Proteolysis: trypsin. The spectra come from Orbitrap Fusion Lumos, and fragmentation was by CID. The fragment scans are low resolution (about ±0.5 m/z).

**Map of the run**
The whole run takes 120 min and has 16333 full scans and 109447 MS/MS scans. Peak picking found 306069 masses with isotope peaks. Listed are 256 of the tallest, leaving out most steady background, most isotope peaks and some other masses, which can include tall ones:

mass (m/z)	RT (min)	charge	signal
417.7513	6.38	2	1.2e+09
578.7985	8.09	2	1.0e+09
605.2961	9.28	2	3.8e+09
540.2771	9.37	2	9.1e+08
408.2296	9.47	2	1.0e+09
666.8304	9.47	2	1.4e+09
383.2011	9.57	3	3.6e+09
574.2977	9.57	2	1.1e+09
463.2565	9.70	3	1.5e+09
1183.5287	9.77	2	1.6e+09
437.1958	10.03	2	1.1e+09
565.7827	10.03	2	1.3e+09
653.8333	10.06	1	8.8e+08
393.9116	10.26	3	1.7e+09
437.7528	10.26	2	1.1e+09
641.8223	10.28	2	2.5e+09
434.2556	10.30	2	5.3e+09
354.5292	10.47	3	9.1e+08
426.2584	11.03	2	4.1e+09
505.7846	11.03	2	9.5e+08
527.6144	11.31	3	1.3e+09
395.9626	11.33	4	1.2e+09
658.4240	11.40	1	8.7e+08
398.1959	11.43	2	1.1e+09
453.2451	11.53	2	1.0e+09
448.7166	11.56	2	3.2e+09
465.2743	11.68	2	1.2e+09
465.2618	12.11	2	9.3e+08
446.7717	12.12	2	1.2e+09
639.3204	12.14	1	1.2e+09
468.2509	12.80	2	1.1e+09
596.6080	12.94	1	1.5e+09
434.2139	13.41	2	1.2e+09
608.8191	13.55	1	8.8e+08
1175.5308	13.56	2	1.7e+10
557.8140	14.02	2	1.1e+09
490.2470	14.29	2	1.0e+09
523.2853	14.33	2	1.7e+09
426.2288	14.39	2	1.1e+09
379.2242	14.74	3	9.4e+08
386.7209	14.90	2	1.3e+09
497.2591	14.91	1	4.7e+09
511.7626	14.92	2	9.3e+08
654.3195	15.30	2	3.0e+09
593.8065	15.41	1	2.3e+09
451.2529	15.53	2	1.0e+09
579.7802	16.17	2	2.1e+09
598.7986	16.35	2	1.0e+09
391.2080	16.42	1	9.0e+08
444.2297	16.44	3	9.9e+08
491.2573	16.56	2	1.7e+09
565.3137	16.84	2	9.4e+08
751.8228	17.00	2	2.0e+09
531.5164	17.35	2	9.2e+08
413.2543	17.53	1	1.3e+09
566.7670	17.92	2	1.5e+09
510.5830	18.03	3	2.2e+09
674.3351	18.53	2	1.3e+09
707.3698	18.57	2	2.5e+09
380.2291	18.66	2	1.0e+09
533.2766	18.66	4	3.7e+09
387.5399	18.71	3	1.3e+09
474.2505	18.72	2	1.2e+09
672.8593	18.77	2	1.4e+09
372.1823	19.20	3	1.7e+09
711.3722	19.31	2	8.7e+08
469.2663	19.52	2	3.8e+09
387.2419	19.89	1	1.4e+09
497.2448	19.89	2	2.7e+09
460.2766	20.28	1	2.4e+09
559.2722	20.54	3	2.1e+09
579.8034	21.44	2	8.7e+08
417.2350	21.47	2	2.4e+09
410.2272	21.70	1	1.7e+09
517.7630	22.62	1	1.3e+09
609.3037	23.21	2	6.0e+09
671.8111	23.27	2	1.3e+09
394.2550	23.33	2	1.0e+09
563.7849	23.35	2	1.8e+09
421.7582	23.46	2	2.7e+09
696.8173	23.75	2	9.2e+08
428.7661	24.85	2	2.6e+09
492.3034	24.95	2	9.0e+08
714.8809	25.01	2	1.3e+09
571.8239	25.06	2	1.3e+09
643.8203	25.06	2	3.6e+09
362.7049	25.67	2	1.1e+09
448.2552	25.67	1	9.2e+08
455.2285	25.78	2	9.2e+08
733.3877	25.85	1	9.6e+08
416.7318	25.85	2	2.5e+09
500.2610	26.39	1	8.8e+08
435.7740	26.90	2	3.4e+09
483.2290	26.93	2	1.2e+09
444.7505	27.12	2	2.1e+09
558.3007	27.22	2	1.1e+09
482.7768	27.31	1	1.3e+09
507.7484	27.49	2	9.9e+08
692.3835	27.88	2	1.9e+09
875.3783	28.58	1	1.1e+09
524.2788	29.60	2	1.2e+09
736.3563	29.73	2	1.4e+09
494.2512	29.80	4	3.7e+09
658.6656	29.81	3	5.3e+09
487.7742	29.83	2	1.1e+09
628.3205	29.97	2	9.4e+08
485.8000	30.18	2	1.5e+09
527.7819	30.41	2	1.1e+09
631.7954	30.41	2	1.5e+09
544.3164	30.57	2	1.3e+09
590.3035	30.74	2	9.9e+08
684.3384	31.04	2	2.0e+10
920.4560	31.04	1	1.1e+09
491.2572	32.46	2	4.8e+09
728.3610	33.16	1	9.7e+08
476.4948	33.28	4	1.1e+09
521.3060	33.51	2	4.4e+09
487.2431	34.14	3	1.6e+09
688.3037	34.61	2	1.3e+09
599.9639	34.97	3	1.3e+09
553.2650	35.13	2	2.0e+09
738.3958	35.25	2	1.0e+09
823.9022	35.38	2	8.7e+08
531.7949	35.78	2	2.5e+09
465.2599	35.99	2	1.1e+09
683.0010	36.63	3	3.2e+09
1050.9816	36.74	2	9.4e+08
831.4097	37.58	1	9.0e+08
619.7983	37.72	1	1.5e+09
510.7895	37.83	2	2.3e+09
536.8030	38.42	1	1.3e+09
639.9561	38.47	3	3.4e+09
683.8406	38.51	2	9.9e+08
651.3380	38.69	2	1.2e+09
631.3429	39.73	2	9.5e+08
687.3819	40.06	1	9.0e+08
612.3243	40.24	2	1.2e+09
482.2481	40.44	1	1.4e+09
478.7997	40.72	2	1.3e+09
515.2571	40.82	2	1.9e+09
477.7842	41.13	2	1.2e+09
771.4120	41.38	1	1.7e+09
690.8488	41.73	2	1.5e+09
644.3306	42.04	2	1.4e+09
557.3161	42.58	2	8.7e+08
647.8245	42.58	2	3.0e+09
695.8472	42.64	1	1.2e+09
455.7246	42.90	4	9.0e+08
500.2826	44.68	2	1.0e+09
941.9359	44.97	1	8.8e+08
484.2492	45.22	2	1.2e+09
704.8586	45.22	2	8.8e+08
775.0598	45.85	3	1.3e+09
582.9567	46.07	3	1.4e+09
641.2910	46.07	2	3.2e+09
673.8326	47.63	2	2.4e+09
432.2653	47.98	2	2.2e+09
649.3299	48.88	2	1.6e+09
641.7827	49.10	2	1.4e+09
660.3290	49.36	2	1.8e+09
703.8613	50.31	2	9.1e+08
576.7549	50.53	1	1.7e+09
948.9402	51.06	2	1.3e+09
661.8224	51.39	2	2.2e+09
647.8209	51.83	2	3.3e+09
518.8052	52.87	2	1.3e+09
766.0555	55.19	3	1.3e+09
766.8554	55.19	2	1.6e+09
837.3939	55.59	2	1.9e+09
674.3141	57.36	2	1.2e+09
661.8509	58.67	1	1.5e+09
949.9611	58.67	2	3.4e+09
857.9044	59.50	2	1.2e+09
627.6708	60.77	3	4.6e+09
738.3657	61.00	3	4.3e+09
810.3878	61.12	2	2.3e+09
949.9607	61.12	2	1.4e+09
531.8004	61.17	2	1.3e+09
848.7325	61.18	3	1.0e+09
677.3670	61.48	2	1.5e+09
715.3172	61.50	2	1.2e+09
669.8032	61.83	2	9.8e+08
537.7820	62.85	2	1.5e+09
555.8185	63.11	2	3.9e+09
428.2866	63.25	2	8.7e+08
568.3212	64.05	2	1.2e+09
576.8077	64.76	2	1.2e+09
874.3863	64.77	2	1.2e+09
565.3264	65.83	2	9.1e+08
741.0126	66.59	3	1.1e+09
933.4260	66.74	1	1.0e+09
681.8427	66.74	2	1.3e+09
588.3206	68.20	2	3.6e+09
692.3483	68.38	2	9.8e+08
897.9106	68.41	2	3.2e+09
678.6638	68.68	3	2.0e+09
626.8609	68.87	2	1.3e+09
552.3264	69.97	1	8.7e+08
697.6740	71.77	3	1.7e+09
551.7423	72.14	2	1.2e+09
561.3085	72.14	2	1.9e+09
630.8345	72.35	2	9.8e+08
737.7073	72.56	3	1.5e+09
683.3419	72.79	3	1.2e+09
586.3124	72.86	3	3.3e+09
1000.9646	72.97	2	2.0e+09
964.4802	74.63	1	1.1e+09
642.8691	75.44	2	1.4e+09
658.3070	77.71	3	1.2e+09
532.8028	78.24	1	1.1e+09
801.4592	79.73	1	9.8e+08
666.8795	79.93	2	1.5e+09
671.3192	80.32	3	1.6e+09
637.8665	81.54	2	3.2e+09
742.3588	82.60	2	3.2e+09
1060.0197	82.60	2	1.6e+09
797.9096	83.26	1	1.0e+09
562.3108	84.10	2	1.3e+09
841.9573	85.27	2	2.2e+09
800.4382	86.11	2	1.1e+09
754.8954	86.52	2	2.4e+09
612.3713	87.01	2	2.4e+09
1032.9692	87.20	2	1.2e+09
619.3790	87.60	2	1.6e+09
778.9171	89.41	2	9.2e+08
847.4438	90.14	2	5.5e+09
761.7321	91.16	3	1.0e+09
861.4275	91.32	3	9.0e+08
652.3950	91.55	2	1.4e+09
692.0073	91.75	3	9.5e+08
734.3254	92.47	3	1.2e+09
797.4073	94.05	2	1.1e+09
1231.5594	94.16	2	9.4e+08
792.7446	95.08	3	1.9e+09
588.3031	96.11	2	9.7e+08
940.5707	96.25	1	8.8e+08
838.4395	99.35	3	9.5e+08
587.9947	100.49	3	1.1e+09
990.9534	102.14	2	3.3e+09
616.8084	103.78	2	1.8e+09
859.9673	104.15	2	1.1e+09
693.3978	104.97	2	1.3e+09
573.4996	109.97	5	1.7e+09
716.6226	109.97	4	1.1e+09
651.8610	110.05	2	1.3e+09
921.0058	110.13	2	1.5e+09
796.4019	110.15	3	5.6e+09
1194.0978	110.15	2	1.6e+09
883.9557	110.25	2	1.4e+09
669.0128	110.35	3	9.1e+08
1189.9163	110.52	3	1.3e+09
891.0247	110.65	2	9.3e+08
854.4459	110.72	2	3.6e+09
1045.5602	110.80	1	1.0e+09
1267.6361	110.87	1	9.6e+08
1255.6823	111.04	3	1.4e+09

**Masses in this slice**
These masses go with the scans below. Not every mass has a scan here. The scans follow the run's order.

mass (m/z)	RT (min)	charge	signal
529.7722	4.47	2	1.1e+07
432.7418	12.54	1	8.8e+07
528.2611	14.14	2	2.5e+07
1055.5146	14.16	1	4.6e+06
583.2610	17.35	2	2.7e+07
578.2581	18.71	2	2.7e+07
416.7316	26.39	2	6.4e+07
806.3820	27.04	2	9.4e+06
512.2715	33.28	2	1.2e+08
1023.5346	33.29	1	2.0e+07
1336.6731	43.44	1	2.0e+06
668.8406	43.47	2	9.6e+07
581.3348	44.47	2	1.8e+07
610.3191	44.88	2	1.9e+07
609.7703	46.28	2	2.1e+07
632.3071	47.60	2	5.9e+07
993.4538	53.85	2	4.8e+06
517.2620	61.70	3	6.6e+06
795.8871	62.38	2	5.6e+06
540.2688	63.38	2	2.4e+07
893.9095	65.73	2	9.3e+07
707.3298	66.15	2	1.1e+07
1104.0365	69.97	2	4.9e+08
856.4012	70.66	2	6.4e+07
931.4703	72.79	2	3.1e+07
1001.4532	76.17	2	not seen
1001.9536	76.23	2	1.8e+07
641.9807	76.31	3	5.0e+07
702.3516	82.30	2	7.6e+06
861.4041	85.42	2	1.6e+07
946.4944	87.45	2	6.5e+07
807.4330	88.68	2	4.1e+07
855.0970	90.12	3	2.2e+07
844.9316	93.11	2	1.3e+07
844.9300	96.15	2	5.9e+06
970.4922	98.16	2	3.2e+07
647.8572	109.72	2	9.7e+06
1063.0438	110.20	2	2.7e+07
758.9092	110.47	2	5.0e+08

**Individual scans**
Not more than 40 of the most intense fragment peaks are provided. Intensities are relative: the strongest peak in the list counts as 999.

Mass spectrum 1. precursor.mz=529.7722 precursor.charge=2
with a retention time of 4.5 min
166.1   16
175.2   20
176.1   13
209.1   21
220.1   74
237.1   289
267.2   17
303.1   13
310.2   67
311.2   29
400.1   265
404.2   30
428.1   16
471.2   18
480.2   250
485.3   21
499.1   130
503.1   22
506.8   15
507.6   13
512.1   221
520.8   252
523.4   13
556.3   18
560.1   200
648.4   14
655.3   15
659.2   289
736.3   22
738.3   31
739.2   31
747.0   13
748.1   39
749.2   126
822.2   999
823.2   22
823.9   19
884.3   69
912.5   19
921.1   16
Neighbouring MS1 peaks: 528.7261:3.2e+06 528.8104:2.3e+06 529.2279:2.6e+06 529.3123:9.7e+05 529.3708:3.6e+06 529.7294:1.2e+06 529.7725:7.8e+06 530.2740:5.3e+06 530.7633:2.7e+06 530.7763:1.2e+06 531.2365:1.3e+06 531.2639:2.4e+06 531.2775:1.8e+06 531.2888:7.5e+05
Best match: VHYVGVNDR
ID confidence: firm, 99%
Next best: n/a
Assignments: 175.2 -> y1 | 209.1 -> a2 | 237.1 -> b2 | 400.1 -> b3 | 404.2 -> y3 | 480.2 -> y8^2 | 485.3 -> y4-18 | 499.1 -> b4 | 503.1 -> y4 | 520.8 -> parent-18^2 | 560.1 -> y5 | 655.3 -> b6 | 659.2 -> y6 | 822.2 -> y7 | 823.2 -> y7 iso1 | 884.3 -> b8

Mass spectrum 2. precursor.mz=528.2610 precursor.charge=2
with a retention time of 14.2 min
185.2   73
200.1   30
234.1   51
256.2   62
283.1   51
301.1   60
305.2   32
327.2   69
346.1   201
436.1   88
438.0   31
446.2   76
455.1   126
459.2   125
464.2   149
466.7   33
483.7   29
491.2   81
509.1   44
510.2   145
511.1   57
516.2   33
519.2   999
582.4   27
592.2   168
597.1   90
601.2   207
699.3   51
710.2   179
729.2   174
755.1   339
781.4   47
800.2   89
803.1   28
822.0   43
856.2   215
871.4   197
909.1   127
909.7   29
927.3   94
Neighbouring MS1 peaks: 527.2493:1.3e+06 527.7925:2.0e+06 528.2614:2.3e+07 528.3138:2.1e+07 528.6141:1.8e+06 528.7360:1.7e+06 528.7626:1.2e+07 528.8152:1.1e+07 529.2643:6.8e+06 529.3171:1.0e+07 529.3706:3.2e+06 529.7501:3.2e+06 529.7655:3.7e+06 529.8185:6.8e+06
Best match: AGATYTWASK
ID confidence: good, 90%
Next best: n/a
Assignments: 200.1 -> b3 | 234.1 -> y2 | 283.1 -> b4-18 | 301.1 -> b4 | 305.2 -> y3 | 436.1 -> a5 | 446.2 -> b5-18 | 464.2 -> b5 or y8^2 | 491.2 -> y4 | 519.2 -> parent-18^2 | 592.2 -> y5 | 755.1 -> y6 | 856.2 -> y7 | 927.3 -> y8

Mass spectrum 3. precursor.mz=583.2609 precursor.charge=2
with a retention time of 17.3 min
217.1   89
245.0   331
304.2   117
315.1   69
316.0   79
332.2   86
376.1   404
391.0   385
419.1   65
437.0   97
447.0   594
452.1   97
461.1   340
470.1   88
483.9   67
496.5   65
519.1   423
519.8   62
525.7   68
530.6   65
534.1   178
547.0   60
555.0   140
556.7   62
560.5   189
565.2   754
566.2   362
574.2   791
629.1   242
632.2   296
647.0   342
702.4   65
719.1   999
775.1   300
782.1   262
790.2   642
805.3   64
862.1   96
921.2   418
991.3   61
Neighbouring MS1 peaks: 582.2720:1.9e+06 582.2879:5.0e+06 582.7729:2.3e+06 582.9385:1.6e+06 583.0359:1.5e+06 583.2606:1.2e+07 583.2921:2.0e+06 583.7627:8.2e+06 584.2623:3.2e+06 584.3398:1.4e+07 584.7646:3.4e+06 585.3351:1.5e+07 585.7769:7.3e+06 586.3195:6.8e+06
Best match: DEMASLQSER
ID confidence: firm, 99%
Next best: n/a
Assignments: 217.1 -> a2 | 245.0 -> b2 | 304.2 -> y2 | 376.1 -> b3 | 391.0 -> y3 | 419.1 -> a4 | 447.0 -> b4 | 452.1 -> y8-18^2 | 461.1 -> y8^2 | 519.1 -> y4 | 525.7 -> y9^2 | 534.1 -> b5 | 574.2 -> parent-18^2 | 629.1 -> b6-18 | 632.2 -> y5 | 647.0 -> b6 | 719.1 -> y6 | 775.1 -> b7 | 790.2 -> y7 | 862.1 -> b8 | 921.2 -> y8 | 991.3 -> b9

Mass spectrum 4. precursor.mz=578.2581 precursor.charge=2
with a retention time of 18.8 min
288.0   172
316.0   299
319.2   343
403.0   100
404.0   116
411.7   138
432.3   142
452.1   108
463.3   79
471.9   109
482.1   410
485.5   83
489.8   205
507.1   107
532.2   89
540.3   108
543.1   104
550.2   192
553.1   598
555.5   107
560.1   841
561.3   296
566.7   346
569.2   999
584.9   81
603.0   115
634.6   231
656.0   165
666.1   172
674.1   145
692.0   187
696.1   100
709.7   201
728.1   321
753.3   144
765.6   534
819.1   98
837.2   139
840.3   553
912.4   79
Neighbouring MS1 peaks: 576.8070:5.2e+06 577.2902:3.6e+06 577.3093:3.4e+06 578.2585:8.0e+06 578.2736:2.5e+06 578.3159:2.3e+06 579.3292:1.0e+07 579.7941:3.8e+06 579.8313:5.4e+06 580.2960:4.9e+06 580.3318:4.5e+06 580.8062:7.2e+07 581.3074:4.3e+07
Best match: SC[Nethylmaleimide]SSLAYGSR
ID confidence: firm, 99%
Next best: n/a
Assignments: 288.0 -> a2 | 316.0 -> b2 | 319.2 -> y3 | 403.0 -> b3 | 471.9 -> b4-18 | 482.1 -> y4 | 489.8 -> b4 | 553.1 -> y5 | 569.2 -> parent-18^2 | 603.0 -> b5 | 666.1 -> y6 | 674.1 -> b6 | 753.3 -> y7 | 819.1 -> b7-18 | 837.2 -> b7 | 840.3 -> y8

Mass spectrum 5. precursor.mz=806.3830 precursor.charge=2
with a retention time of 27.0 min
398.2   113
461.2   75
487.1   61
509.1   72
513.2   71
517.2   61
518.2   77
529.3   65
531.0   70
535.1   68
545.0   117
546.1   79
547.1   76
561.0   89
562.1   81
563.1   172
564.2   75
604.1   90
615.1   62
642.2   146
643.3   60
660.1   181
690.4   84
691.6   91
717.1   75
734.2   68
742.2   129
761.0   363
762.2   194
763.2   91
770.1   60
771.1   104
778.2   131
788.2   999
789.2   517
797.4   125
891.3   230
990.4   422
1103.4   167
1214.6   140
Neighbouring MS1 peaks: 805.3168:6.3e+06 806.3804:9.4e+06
Best match: SGSNYIVQC[Nethylmaleimide]HPGPK
ID confidence: firm, 99%
Next best: n/a
Assignments: 398.2 -> y4 | 509.1 -> b5 | 517.2 -> y5-18 | 518.2 -> y5-17 | 535.1 -> y5 | 604.1 -> b6-18 | 734.2 -> y12^2 | 797.4 -> parent-18^2 | 891.3 -> y7 | 990.4 -> y8 | 1103.4 -> y9 | 1214.6 -> b10

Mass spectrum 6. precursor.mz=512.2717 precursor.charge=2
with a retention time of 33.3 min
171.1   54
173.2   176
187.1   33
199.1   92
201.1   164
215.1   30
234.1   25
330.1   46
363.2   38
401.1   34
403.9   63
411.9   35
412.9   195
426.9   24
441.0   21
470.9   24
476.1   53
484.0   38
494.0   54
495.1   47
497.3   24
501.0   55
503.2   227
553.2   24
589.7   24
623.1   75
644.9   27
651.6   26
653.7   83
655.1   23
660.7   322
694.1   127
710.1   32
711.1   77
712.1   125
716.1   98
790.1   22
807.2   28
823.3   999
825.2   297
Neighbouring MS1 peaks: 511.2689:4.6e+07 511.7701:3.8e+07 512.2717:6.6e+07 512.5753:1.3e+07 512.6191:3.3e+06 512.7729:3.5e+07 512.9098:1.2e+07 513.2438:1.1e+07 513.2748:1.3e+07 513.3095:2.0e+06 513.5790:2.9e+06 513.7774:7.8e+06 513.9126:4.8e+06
Best match: TVEAFLESK
ID confidence: firm, 99%
Next best: n/a
Assignments: 173.2 -> a2 | 201.1 -> b2 | 234.1 -> y2 | 330.1 -> b3 | 363.2 -> y3 | 401.1 -> b4 | 476.1 -> y4 | 503.2 -> parent-18^2 | 694.1 -> y6 | 823.3 -> y7

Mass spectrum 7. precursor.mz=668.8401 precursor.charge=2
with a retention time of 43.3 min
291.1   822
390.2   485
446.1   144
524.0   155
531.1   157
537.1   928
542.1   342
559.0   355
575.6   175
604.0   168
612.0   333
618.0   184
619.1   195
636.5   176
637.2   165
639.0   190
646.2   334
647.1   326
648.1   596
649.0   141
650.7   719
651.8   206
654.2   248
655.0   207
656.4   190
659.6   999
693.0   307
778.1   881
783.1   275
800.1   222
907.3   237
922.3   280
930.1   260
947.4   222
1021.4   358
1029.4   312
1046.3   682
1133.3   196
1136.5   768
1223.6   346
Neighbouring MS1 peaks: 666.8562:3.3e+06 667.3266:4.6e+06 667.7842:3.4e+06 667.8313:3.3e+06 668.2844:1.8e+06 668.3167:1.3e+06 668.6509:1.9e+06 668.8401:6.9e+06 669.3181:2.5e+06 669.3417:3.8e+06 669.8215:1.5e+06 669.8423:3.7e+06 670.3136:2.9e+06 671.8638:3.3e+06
Best match: ISDNEIQFVSGK
ID confidence: firm, 99%
Next best: n/a
Assignments: 291.1 -> y3 | 390.2 -> y4 | 531.1 -> a5 | 537.1 -> y5 | 542.1 -> b5-17 | 559.0 -> b5 | 612.0 -> y11^2 | 654.2 -> b6-18 | 659.6 -> parent-18^2 | 778.1 -> y7 | 783.1 -> b7-17 | 800.1 -> b7 | 907.3 -> y8 | 947.4 -> b8 | 1021.4 -> y9 | 1046.3 -> b9 | 1133.3 -> b10 | 1136.5 -> y10 | 1223.6 -> y11

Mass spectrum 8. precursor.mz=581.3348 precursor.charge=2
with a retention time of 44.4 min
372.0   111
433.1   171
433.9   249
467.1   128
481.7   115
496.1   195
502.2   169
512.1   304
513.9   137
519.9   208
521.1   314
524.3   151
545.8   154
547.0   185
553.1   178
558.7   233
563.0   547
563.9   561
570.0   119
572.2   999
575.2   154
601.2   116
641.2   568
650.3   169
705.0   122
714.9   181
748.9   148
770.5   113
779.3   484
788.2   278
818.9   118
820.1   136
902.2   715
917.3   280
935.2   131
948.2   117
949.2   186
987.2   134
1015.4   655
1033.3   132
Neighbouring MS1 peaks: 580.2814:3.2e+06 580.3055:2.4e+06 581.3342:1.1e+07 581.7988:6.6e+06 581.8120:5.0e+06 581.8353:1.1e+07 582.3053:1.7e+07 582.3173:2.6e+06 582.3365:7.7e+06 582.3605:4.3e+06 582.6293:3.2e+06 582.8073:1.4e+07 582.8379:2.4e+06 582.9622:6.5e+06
Best match: RLLEEFNLK
ID confidence: good, 90%
Next best: n/a
Assignments: 512.1 -> b4 | 521.1 -> y4 | 572.2 -> parent-18^2 | 641.2 -> b5 | 650.3 -> y5 | 779.3 -> y6 | 788.2 -> b6 | 902.2 -> b7 | 1015.4 -> b8

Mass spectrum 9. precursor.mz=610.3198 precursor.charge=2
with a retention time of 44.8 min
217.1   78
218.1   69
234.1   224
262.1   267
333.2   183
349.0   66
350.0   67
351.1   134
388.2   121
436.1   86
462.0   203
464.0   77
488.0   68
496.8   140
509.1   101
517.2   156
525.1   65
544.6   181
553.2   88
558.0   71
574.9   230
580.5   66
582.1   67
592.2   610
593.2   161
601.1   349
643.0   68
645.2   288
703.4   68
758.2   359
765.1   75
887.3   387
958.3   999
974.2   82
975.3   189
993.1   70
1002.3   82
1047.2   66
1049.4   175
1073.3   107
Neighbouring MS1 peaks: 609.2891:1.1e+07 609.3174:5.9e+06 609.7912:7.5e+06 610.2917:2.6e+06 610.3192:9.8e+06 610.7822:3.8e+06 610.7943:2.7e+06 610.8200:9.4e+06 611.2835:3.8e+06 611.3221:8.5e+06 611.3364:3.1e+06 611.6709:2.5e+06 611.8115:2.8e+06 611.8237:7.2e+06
Best match: NFAELQEGLAK
ID confidence: firm, 99%
Next best: n/a
Assignments: 234.1 -> a2 | 262.1 -> b2 | 333.2 -> b3 | 388.2 -> y4 | 462.0 -> b4 | 517.2 -> y5 | 553.2 -> y10^2 | 558.0 -> b5-17 | 574.9 -> b5 | 601.1 -> parent-18^2 | 645.2 -> y6 | 703.4 -> b6 | 758.2 -> y7 | 887.3 -> y8 | 958.3 -> y9 | 1002.3 -> b9 | 1073.3 -> b10

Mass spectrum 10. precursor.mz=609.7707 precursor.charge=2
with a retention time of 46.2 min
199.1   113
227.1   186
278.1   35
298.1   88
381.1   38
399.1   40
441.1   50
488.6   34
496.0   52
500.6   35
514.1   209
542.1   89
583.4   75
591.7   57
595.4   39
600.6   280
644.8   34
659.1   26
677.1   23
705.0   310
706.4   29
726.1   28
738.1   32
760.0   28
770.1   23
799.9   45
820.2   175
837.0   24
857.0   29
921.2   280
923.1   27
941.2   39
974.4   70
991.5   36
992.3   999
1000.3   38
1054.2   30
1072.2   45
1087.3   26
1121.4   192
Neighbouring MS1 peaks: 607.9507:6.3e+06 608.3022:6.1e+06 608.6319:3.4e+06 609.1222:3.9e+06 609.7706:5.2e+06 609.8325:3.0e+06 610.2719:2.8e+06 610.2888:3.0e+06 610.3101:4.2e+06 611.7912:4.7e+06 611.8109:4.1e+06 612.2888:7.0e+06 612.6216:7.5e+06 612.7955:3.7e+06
Best match: PEATDYTYMK
ID confidence: firm, 99%
Next best: n/a
Assignments: 199.1 -> a2 | 227.1 -> b2 | 278.1 -> y2 | 298.1 -> b3 | 381.1 -> b4-18 | 399.1 -> b4 | 441.1 -> y3 | 496.0 -> b5-18 | 514.1 -> b5 | 542.1 -> y4 | 600.6 -> parent-18^2 | 659.1 -> b6-18 | 677.1 -> b6 | 705.0 -> y5 | 820.2 -> y6 | 921.2 -> y7 | 923.1 -> b8-18 | 941.2 -> b8 | 974.4 -> y8-18 | 992.3 -> y8 | 1054.2 -> b9-18 | 1072.2 -> b9 | 1121.4 -> y9

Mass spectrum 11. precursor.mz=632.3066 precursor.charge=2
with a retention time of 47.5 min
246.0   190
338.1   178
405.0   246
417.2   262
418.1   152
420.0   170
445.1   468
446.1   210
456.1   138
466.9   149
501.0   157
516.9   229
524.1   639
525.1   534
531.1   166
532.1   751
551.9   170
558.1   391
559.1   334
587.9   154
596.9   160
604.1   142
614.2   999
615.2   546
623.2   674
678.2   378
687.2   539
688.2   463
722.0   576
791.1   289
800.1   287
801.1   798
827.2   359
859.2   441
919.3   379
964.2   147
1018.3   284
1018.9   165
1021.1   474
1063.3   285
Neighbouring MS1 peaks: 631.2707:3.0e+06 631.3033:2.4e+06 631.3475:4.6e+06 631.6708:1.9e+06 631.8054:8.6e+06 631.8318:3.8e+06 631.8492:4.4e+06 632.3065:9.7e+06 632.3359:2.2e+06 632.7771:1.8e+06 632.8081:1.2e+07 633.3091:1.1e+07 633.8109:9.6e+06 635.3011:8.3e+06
Best match: MNVQIEESWK
ID confidence: fair, 70%
Next best: n/a
Assignments: 246.0 -> b2 | 420.0 -> y3 | 445.1 -> a4 | 456.1 -> b4-17 | 531.1 -> y4-18 | 623.2 -> parent-18^2 | 678.2 -> y5 | 791.1 -> y6 | 919.3 -> y7 | 1018.3 -> y8

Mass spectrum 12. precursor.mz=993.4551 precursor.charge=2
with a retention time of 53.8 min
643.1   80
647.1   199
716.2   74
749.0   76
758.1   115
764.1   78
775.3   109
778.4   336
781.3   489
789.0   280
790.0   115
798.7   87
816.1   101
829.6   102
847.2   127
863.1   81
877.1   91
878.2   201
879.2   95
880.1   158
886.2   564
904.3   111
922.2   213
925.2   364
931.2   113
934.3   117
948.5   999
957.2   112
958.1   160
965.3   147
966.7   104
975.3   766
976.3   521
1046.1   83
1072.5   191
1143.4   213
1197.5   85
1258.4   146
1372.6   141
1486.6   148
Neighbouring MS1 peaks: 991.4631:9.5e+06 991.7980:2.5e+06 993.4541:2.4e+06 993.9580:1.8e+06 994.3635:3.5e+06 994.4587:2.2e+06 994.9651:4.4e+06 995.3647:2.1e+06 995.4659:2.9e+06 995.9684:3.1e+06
Best match: LNGSQNNDAFFMENGTVK
ID confidence: firm, 99%
Next best: n/a
Assignments: 647.1 -> y6 | 778.4 -> y7 | 880.1 -> y16^2 | 925.2 -> y8 | 1072.5 -> y9 | 1143.4 -> y10 | 1258.4 -> y11 | 1372.6 -> y12 | 1486.6 -> y13

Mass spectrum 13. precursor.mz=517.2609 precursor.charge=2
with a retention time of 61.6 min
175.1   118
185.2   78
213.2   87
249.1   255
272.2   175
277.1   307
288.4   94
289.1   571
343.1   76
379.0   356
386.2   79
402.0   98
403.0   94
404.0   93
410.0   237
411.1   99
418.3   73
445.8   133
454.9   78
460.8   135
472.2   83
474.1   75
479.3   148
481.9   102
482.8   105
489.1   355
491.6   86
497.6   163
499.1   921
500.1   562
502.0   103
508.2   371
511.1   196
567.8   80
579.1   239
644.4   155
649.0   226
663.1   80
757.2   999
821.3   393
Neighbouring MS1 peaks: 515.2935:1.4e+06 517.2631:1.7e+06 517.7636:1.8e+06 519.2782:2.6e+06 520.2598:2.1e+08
Best match: LYPQEMPR
ID confidence: good, 90%
Next best: n/a
Assignments: 175.1 -> y1 | 249.1 -> a2 | 272.2 -> y2 | 277.1 -> b2 | 379.0 -> y6^2 | 386.2 -> y3-17 | 460.8 -> y7^2 | 508.2 -> parent-18^2 | 757.2 -> y6

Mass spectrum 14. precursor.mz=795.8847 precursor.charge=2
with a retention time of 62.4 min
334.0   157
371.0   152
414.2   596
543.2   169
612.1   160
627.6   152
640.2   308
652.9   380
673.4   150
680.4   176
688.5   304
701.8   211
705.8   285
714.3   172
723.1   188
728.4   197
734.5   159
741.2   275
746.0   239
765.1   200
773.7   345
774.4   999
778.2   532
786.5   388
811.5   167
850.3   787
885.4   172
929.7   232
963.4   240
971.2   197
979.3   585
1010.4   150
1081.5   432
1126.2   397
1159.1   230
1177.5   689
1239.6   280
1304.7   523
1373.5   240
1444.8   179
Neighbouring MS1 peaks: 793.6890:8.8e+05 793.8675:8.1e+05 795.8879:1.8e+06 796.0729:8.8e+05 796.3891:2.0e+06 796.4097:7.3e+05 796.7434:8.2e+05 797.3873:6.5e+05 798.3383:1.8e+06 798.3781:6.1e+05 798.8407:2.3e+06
Best match: STYLFEGSYEPVAK
ID confidence: firm, 99%
Next best: n/a
Assignments: 334.0 -> b3-18 | 414.2 -> y4 | 543.2 -> y5 | 612.1 -> b5 | 701.8 -> y12^2 | 723.1 -> b6-18 | 741.2 -> b6 | 786.5 -> parent-18^2 | 850.3 -> y8 | 885.4 -> b8 | 979.3 -> y9 | 1126.2 -> y10 | 1177.5 -> b10 | 1239.6 -> y11 | 1373.5 -> b12

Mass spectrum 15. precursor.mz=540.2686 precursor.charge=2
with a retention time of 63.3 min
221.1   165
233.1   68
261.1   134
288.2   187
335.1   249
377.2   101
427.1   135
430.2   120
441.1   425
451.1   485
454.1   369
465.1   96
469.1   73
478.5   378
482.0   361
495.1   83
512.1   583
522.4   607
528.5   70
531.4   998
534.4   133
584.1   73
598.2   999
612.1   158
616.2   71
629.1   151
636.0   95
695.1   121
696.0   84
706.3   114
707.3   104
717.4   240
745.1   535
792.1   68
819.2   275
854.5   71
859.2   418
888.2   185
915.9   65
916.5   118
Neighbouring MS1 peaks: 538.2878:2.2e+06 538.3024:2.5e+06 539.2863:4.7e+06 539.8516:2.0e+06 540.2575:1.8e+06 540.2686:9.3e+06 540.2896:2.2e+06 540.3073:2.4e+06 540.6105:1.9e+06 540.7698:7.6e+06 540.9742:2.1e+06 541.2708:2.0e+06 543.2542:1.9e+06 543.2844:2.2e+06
Best match: YGNFFYLR
ID confidence: firm, 99%
Next best: n/a
Assignments: 221.1 -> b2 | 288.2 -> y2 | 335.1 -> b3 | 430.2 -> y6^2 | 451.1 -> y3 | 465.1 -> b4-17 | 482.0 -> b4 | 531.4 -> parent-18^2 | 598.2 -> y4 | 612.1 -> b5-17 | 629.1 -> b5 | 745.1 -> y5 | 792.1 -> b6 | 859.2 -> y6 | 888.2 -> b7-17 | 916.5 -> y7

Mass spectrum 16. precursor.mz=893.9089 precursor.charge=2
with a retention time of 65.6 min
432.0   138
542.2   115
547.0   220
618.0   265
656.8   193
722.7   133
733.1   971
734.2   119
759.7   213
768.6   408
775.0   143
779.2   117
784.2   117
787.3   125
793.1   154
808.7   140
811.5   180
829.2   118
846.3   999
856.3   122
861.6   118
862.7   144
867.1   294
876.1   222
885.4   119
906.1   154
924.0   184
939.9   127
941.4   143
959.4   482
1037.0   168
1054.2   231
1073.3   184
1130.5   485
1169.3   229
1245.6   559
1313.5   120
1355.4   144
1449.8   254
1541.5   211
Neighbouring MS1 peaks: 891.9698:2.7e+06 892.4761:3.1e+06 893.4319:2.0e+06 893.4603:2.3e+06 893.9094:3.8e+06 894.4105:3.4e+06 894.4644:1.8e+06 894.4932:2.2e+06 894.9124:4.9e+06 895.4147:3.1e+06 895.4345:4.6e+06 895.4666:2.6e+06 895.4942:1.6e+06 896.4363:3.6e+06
Best match: YSSGFDGNIIDADADVK
ID confidence: firm, 99%
Next best: n/a
Assignments: 432.0 -> y4 | 542.2 -> b5 | 547.0 -> y5 | 618.0 -> y6 | 656.8 -> b6 | 733.1 -> y7 | 734.2 -> y7 iso1 | 768.6 -> y15^2 | 829.2 -> y8-17 | 846.3 -> y8 | 941.4 -> b9 or y9-18 | 959.4 -> y9 | 1054.2 -> b10 | 1073.3 -> y10 | 1130.5 -> y11 | 1169.3 -> b11 | 1245.6 -> y12 | 1355.4 -> b13 | 1541.5 -> b15

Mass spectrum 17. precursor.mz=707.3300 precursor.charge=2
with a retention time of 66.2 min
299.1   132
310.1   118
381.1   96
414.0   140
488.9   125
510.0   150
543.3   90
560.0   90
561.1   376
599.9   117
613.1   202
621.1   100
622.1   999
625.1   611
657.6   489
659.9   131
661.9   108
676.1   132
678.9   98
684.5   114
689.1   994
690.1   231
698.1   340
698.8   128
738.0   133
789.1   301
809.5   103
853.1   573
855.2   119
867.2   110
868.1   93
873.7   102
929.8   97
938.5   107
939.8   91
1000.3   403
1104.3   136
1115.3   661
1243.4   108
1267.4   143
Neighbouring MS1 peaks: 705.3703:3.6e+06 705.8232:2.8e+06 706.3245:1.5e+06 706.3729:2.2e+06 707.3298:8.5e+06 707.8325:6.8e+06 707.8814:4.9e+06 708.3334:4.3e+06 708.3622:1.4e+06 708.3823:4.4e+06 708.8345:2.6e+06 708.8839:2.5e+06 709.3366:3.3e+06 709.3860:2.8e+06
Best match: GLQDFDIDEAYK
ID confidence: firm, 99%
Next best: n/a
Assignments: 299.1 -> b3 | 310.1 -> y2 | 381.1 -> y3 | 414.0 -> b4 | 510.0 -> y4 | 561.1 -> b5 | 613.1 -> y10-18^2 | 622.1 -> y10^2 | 625.1 -> y5 | 676.1 -> b6 | 678.9 -> y11^2 | 698.1 -> parent-18^2 | 789.1 -> b7 | 853.1 -> y7 | 1000.3 -> y8 | 1104.3 -> b10 | 1115.3 -> y9 | 1243.4 -> y10 | 1267.4 -> b11

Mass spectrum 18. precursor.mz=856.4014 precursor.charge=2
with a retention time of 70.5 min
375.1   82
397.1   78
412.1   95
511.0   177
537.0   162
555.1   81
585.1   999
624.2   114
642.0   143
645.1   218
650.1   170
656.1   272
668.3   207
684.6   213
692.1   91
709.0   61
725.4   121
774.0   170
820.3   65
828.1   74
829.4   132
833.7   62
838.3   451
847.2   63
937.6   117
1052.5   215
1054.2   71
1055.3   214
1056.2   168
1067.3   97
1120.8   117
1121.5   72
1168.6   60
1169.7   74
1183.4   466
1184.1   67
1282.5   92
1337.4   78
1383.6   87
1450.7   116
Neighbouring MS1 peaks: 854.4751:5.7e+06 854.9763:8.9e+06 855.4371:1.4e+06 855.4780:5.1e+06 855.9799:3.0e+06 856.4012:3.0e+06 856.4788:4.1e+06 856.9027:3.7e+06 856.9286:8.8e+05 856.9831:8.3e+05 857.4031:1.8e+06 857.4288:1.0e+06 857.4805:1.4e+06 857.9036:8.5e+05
Best match: DNVTVMDYEGNVLSR
ID confidence: firm, 99%
Next best: n/a
Assignments: 375.1 -> y3 | 412.1 -> b4-18 | 511.0 -> b5-18 | 642.0 -> b6-18 or y11^2 | 645.1 -> y6 | 692.1 -> y12^2 | 847.2 -> parent-18^2 | 1052.5 -> y9 | 1067.3 -> b9 | 1183.4 -> y10 | 1282.5 -> y11 | 1337.4 -> b12 | 1383.6 -> y12 | 1450.7 -> b13

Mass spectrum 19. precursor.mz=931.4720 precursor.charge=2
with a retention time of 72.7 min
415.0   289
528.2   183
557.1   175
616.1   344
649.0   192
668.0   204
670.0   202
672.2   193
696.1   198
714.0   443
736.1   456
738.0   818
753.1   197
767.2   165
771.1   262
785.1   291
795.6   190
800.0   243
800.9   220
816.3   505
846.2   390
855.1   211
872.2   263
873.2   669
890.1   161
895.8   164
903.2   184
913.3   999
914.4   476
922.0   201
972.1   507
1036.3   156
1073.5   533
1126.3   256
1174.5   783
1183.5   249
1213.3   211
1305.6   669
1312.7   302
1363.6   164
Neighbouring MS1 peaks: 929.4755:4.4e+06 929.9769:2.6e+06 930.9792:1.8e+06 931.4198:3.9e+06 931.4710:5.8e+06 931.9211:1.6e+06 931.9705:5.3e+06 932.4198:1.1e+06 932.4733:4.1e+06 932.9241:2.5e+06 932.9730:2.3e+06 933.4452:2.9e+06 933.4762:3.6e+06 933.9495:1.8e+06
Best match: GITDGLMTTVHSTTATQK
ID confidence: firm, 99%
Next best: n/a
Assignments: 528.2 -> y10-18^2 | 557.1 -> b6 | 649.0 -> y6 | 670.0 -> b7-18 | 736.1 -> y7 | 771.1 -> b8-18 | 795.6 -> y15^2 | 846.2 -> y16^2 | 855.1 -> y8-18 | 872.2 -> b9-18 | 873.2 -> y8 | 890.1 -> b9 | 903.2 -> y17^2 | 972.1 -> y9 | 1073.5 -> y10 | 1126.3 -> b11 | 1174.5 -> y11 | 1213.3 -> b12 | 1305.6 -> y12

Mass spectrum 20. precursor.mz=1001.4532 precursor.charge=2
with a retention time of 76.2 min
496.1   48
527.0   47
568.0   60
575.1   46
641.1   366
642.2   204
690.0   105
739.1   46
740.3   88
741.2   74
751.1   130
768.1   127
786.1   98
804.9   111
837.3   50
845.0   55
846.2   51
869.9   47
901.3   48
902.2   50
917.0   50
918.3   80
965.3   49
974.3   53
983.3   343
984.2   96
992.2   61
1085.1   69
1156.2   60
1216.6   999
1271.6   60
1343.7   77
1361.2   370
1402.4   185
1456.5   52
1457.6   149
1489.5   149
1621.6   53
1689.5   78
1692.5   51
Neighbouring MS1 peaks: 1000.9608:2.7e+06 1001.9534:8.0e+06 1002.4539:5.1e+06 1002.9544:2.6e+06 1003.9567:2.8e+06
Best match: QAIAESWPNSLDDTC[Nethylmaleimide]AR
ID confidence: firm, 99%
Next best: n/a
Assignments: 496.1 -> b5-17 | 575.1 -> y4 | 690.0 -> y5 | 768.1 -> b7-18 | 786.1 -> b7 | 804.9 -> y6 | 901.3 -> y7-17 | 918.3 -> y7 | 992.2 -> parent-18^2 | 1216.6 -> y10 | 1402.4 -> y11 | 1489.5 -> y12 | 1689.5 -> y14

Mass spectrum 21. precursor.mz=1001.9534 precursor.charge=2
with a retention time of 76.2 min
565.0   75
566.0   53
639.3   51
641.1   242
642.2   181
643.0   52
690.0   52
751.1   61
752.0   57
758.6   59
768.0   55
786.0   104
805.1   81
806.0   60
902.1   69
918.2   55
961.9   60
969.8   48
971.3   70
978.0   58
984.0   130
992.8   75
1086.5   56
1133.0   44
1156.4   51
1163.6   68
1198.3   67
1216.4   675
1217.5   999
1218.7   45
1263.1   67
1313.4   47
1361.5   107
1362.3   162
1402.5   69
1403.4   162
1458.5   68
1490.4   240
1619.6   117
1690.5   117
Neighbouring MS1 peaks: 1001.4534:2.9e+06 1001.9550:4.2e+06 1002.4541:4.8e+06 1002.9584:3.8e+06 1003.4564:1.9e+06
Best match: QAIAESWPNSLDDTC[Nethylmaleimide]AR via the M+1 peak
ID confidence: good, 85%
Next best: n/a
Assignments: 690.0 -> y5 | 786.0 -> b7 | 805.1 -> y6 | 918.2 -> y7 | 1198.3 -> y10-18 | 1216.4 -> y10 | 1402.5 -> y11

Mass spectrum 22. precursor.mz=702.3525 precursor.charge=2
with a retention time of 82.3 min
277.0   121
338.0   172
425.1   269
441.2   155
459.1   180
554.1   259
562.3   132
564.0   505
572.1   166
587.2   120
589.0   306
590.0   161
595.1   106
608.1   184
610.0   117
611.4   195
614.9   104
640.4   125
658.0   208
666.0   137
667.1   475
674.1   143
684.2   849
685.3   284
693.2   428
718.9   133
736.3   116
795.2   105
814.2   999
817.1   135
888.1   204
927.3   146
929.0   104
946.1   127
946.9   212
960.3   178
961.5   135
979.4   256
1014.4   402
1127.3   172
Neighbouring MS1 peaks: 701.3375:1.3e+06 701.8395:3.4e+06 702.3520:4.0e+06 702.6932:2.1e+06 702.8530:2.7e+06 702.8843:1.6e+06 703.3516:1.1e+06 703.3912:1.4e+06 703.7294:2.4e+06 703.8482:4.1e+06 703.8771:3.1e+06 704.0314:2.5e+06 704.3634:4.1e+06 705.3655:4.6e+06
Best match: not identified

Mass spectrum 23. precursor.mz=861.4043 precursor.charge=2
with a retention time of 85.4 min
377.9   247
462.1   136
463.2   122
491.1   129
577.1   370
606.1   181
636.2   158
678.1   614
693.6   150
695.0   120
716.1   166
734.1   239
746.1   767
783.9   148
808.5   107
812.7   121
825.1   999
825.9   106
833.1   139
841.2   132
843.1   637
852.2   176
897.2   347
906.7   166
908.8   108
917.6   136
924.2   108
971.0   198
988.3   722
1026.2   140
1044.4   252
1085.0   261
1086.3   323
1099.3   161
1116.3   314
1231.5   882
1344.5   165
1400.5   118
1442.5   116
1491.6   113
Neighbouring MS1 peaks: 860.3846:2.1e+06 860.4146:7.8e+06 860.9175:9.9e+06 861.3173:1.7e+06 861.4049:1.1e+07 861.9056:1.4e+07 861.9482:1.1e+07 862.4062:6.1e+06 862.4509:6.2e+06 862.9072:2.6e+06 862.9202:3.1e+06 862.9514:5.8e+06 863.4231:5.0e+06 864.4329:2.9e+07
Best match: TEFIDQYFTDTVSR
ID confidence: firm, 99%
Next best: n/a
Assignments: 377.9 -> b3 | 462.1 -> y4 | 491.1 -> b4 | 577.1 -> y5 | 606.1 -> b5 | 678.1 -> y6 | 716.1 -> b6-18 | 734.1 -> b6 | 746.1 -> y12^2 | 825.1 -> y7 | 825.9 -> y7 iso1 | 852.2 -> parent-18^2 | 897.2 -> b7 | 988.3 -> y8 | 1026.2 -> b8-18 | 1099.3 -> y9-17 | 1116.3 -> y9 | 1231.5 -> y10 | 1344.5 -> y11 | 1442.5 -> b12-18 | 1491.6 -> y12

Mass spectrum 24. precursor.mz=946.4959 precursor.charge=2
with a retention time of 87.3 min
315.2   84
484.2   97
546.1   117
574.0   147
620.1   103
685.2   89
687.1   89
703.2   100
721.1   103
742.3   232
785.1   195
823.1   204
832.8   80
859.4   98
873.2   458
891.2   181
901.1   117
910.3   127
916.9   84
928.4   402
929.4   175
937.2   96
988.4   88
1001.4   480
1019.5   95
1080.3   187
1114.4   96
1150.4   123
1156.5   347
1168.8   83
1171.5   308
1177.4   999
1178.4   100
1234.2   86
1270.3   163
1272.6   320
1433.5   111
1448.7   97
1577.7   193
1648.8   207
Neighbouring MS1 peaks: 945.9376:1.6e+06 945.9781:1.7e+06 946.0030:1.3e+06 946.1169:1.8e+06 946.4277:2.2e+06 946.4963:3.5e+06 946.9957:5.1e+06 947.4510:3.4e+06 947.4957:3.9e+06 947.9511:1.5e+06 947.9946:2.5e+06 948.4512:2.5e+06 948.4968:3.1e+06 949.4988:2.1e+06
Best match: LYETLTGIQMGQIEAPK
ID confidence: firm, 99%
Next best: n/a
Assignments: 315.2 -> y3 | 620.1 -> b5 | 685.2 -> y6 | 703.2 -> b6-18 | 721.1 -> b6 | 742.3 -> y7 | 873.2 -> y8 | 891.2 -> b8 | 937.2 -> parent-18^2 | 1001.4 -> y9 | 1019.5 -> b9 | 1114.4 -> y10 | 1150.4 -> b10 | 1171.5 -> y11 | 1272.6 -> y12 | 1448.7 -> b13 | 1577.7 -> b14 | 1648.8 -> b15

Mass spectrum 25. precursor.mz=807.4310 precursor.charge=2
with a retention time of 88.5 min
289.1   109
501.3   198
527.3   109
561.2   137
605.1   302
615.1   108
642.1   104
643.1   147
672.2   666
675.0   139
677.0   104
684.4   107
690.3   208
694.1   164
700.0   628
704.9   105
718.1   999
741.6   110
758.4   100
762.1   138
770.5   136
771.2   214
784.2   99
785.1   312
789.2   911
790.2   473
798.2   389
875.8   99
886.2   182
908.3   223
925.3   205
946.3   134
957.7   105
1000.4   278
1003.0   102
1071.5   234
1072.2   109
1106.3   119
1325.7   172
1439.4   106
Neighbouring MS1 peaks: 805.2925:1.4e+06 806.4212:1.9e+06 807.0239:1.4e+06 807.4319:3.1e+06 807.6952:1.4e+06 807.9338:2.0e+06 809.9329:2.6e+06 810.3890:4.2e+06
Best match: LNSDLANTLGNLVNR
ID confidence: firm, 99%
Next best: n/a
Assignments: 289.1 -> y2 | 501.3 -> y4 | 527.3 -> y10-18^2 | 615.1 -> y5 | 672.2 -> y6 | 694.1 -> y13^2 | 785.1 -> y7 | 798.2 -> parent-18^2 | 886.2 -> y8 | 925.3 -> b9-17 | 1000.4 -> y9 | 1071.5 -> y10 | 1325.7 -> b13 | 1439.4 -> b14

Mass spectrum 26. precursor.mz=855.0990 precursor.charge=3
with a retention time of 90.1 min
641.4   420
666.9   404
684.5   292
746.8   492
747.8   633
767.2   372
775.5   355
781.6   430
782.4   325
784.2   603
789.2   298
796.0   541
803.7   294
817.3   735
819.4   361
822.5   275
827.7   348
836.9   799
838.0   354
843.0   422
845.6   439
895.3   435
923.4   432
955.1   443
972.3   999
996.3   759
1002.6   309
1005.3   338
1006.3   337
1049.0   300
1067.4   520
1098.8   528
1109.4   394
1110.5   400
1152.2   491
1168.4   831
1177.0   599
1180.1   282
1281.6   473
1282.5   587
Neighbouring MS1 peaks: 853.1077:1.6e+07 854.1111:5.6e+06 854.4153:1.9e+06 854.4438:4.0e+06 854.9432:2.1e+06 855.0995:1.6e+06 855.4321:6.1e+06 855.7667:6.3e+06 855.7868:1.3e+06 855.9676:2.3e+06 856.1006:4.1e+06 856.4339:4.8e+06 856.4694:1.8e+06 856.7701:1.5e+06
Best match: LPYANNGLEPVISQATIDYHYGK
ID confidence: firm, 99%
Next best: n/a
Assignments: 641.4 -> b12^2 | 684.5 -> b13^2 | 747.8 -> y13^2 | 784.2 -> b15^2 | 895.3 -> y7 | 972.3 -> b9 | 996.3 -> y8 | 1067.4 -> y9 | 1098.8 -> b20^2 | 1168.4 -> b11 | 1177.0 -> y21^2 | 1180.1 -> b21^2 | 1281.6 -> b12 | 1282.5 -> y11

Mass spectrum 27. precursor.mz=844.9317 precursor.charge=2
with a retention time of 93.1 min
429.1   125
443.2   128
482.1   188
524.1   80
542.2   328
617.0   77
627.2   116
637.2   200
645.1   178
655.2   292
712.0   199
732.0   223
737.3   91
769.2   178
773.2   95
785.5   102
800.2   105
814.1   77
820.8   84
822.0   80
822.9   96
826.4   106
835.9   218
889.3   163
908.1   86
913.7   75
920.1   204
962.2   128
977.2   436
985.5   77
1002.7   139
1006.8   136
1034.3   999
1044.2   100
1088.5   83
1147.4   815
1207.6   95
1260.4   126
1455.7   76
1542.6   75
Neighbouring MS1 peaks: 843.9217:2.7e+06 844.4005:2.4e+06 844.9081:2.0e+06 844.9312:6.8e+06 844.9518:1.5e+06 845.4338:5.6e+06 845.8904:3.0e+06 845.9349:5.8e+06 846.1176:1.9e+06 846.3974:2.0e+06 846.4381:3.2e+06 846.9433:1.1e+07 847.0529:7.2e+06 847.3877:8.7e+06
Best match: VDTLIIGGGMSYTFSK
ID confidence: firm, 99%
Next best: n/a
Assignments: 429.1 -> b4 | 482.1 -> y4 | 524.1 -> b5-18 | 542.2 -> b5 | 627.2 -> a6 or y5-18 | 637.2 -> b6-18 | 645.1 -> y5 | 655.2 -> b6 | 712.0 -> b7 | 732.0 -> y6 | 769.2 -> b8 | 826.4 -> b9 | 835.9 -> parent-18^2 | 920.1 -> y8 | 977.2 -> y9 | 1034.3 -> y10 | 1044.2 -> b11 | 1147.4 -> y11 | 1207.6 -> b12 | 1260.4 -> y12 | 1455.7 -> b14 | 1542.6 -> b15

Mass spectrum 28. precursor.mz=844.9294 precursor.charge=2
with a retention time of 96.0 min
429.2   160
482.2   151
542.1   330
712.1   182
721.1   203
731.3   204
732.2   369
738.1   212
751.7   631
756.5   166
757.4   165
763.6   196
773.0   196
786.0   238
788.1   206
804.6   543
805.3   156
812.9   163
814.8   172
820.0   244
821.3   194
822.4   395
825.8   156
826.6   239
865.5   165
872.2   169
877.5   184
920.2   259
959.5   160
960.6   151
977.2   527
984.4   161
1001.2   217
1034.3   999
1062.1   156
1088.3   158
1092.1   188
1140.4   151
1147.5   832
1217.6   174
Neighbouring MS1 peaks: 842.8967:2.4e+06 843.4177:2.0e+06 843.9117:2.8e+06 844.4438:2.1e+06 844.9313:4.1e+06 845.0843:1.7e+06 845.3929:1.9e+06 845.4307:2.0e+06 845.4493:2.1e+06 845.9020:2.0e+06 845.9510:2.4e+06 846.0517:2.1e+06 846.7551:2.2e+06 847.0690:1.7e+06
The same precursor as scan 27, but 3 min later. Recurring here: scan 27's b5, b7, y4, y6, y8, y9, y10 and y11.
Best match: VDTLIIGGGMSYTFSK
ID confidence: firm, 99%
Next best: n/a
Assignments: 429.2 -> b4 | 482.2 -> y4 | 542.1 -> b5 | 712.1 -> b7 | 732.2 -> y6 | 920.2 -> y8 | 977.2 -> y9 | 1034.3 -> y10 | 1147.5 -> y11

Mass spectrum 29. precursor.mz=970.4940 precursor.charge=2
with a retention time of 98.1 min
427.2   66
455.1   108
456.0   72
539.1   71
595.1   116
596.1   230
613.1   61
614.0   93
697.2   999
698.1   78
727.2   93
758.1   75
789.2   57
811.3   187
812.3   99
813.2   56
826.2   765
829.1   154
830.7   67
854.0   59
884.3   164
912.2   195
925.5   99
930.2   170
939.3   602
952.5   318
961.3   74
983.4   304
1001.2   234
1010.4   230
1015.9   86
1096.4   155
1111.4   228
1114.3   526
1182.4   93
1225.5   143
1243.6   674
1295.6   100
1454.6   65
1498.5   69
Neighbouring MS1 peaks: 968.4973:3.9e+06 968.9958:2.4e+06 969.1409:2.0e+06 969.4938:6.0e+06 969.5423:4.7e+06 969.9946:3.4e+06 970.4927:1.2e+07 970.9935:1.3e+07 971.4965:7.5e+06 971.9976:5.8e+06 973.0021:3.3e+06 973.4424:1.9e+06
Best match: EADMVVLATAIEPNPDVR
ID confidence: firm, 99%
Next best: n/a
Assignments: 697.2 -> y6 | 698.1 -> y6 iso1 | 758.1 -> b7 | 811.3 -> b8-18 | 812.3 -> b8-18 iso1 | 826.2 -> y7 | 829.1 -> b8 | 912.2 -> b9-18 | 930.2 -> b9 | 939.3 -> y8 | 961.3 -> parent-18^2 | 983.4 -> b10-18 | 1001.2 -> b10 | 1010.4 -> y9 | 1096.4 -> b11-18 | 1111.4 -> y10 | 1114.3 -> b11 | 1182.4 -> y11 | 1225.5 -> b12-18 | 1243.6 -> b12 | 1295.6 -> y12 | 1454.6 -> b14

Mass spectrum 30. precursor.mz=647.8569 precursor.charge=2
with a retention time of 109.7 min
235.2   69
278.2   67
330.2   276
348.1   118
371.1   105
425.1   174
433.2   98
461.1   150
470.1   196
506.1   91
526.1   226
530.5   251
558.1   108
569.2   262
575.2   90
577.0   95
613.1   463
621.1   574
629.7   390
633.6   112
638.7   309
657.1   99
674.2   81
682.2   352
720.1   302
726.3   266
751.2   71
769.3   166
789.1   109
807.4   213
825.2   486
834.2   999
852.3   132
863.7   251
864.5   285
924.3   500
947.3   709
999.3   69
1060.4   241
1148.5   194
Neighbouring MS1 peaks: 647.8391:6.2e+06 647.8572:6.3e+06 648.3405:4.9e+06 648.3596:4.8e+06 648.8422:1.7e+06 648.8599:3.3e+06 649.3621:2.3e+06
Best match: ADAIVVLSTFMK
ID confidence: firm, 99%
Next best: n/a
Assignments: 278.2 -> y2 | 371.1 -> b4 | 425.1 -> y3 | 470.1 -> b5 | 526.1 -> y4 | 569.2 -> b6 | 613.1 -> y5 | 638.7 -> parent-18^2 | 682.2 -> b7 | 726.3 -> y6 | 751.2 -> b8-18 | 769.3 -> b8 | 807.4 -> y7-18 | 825.2 -> y7 | 852.3 -> b9-18 | 924.3 -> y8 | 999.3 -> b10-18 | 1148.5 -> b11

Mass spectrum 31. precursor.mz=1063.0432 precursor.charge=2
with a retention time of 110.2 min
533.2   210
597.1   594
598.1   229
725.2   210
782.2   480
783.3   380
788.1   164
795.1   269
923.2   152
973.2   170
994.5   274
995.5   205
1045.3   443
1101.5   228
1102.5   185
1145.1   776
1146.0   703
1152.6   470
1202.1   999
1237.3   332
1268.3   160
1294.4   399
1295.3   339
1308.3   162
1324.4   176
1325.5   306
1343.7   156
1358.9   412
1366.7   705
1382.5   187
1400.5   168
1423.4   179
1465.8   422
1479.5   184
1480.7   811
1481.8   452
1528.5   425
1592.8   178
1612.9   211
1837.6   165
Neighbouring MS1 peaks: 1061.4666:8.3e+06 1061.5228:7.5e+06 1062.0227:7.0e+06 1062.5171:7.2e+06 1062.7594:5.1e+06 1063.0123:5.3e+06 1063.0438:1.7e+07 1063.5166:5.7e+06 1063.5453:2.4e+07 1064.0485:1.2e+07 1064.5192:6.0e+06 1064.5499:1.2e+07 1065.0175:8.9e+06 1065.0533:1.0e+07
Best match: EAIQAFVDVTQQYVTGEVK
ID confidence: good, 90%
Next best: n/a
Assignments: 533.2 -> y5 | 1152.6 -> y10 | 1366.7 -> y12 | 1465.8 -> y13 | 1592.8 -> b14 | 1612.9 -> y14

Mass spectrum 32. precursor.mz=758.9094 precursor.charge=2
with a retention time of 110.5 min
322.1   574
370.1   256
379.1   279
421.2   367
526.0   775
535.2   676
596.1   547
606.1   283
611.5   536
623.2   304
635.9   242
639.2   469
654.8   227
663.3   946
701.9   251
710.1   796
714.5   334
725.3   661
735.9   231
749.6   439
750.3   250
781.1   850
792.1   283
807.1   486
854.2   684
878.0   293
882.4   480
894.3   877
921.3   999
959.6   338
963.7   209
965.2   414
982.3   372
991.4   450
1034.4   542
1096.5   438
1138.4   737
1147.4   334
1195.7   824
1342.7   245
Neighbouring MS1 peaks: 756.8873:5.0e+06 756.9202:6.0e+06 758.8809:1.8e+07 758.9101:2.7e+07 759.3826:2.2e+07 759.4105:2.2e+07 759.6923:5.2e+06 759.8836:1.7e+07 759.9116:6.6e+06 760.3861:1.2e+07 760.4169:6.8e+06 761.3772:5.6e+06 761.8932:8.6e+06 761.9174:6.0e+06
Best match: NIAALIEEGANVFR
ID confidence: firm, 99%
Next best: n/a
Assignments: 322.1 -> y2 | 370.1 -> b4 | 421.2 -> y3 | 535.2 -> y4 | 596.1 -> b6 | 606.1 -> y5 | 663.3 -> y6 | 701.9 -> y13^2 | 725.3 -> b7 | 749.6 -> parent-18^2 | 792.1 -> y7 | 854.2 -> b8 | 921.3 -> y8 | 982.3 -> b10 | 1034.4 -> y9 | 1096.5 -> b11 | 1147.4 -> y10 | 1195.7 -> b12 | 1342.7 -> b13

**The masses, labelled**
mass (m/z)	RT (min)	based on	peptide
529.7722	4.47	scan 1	VHYVGVNDR
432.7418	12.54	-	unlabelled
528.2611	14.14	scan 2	AGATYTWASK
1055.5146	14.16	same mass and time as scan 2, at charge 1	AGATYTWASK
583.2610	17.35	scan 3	DEMASLQSER
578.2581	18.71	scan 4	SC[Nethylmaleimide]SSLAYGSR
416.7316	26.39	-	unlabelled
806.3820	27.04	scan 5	SGSNYIVQC[Nethylmaleimide]HPGPK
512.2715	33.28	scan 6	TVEAFLESK
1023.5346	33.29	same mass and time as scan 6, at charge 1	TVEAFLESK
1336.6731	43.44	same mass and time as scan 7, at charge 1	ISDNEIQFVSGK
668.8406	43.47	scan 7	ISDNEIQFVSGK
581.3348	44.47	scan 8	RLLEEFNLK
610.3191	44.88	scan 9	NFAELQEGLAK
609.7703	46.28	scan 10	PEATDYTYMK
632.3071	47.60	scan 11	MNVQIEESWK (uncertain)
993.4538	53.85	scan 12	LNGSQNNDAFFMENGTVK
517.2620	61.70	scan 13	LYPQEMPR
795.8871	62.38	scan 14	STYLFEGSYEPVAK
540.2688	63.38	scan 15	YGNFFYLR
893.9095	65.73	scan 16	YSSGFDGNIIDADADVK
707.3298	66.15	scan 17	GLQDFDIDEAYK
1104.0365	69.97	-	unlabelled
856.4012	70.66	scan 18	DNVTVMDYEGNVLSR
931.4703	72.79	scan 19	GITDGLMTTVHSTTATQK
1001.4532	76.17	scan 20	QAIAESWPNSLDDTC[Nethylmaleimide]AR
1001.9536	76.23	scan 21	QAIAESWPNSLDDTC[Nethylmaleimide]AR via the M+1 peak
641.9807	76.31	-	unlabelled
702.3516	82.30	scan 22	unlabelled
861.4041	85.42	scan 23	TEFIDQYFTDTVSR
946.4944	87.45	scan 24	LYETLTGIQMGQIEAPK
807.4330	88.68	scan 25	LNSDLANTLGNLVNR
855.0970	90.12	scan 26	LPYANNGLEPVISQATIDYHYGK
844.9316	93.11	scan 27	VDTLIIGGGMSYTFSK
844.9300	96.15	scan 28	VDTLIIGGGMSYTFSK
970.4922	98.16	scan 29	EADMVVLATAIEPNPDVR
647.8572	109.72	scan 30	ADAIVVLSTFMK
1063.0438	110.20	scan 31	EAIQAFVDVTQQYVTGEVK
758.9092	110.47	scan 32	NIAALIEEGANVFR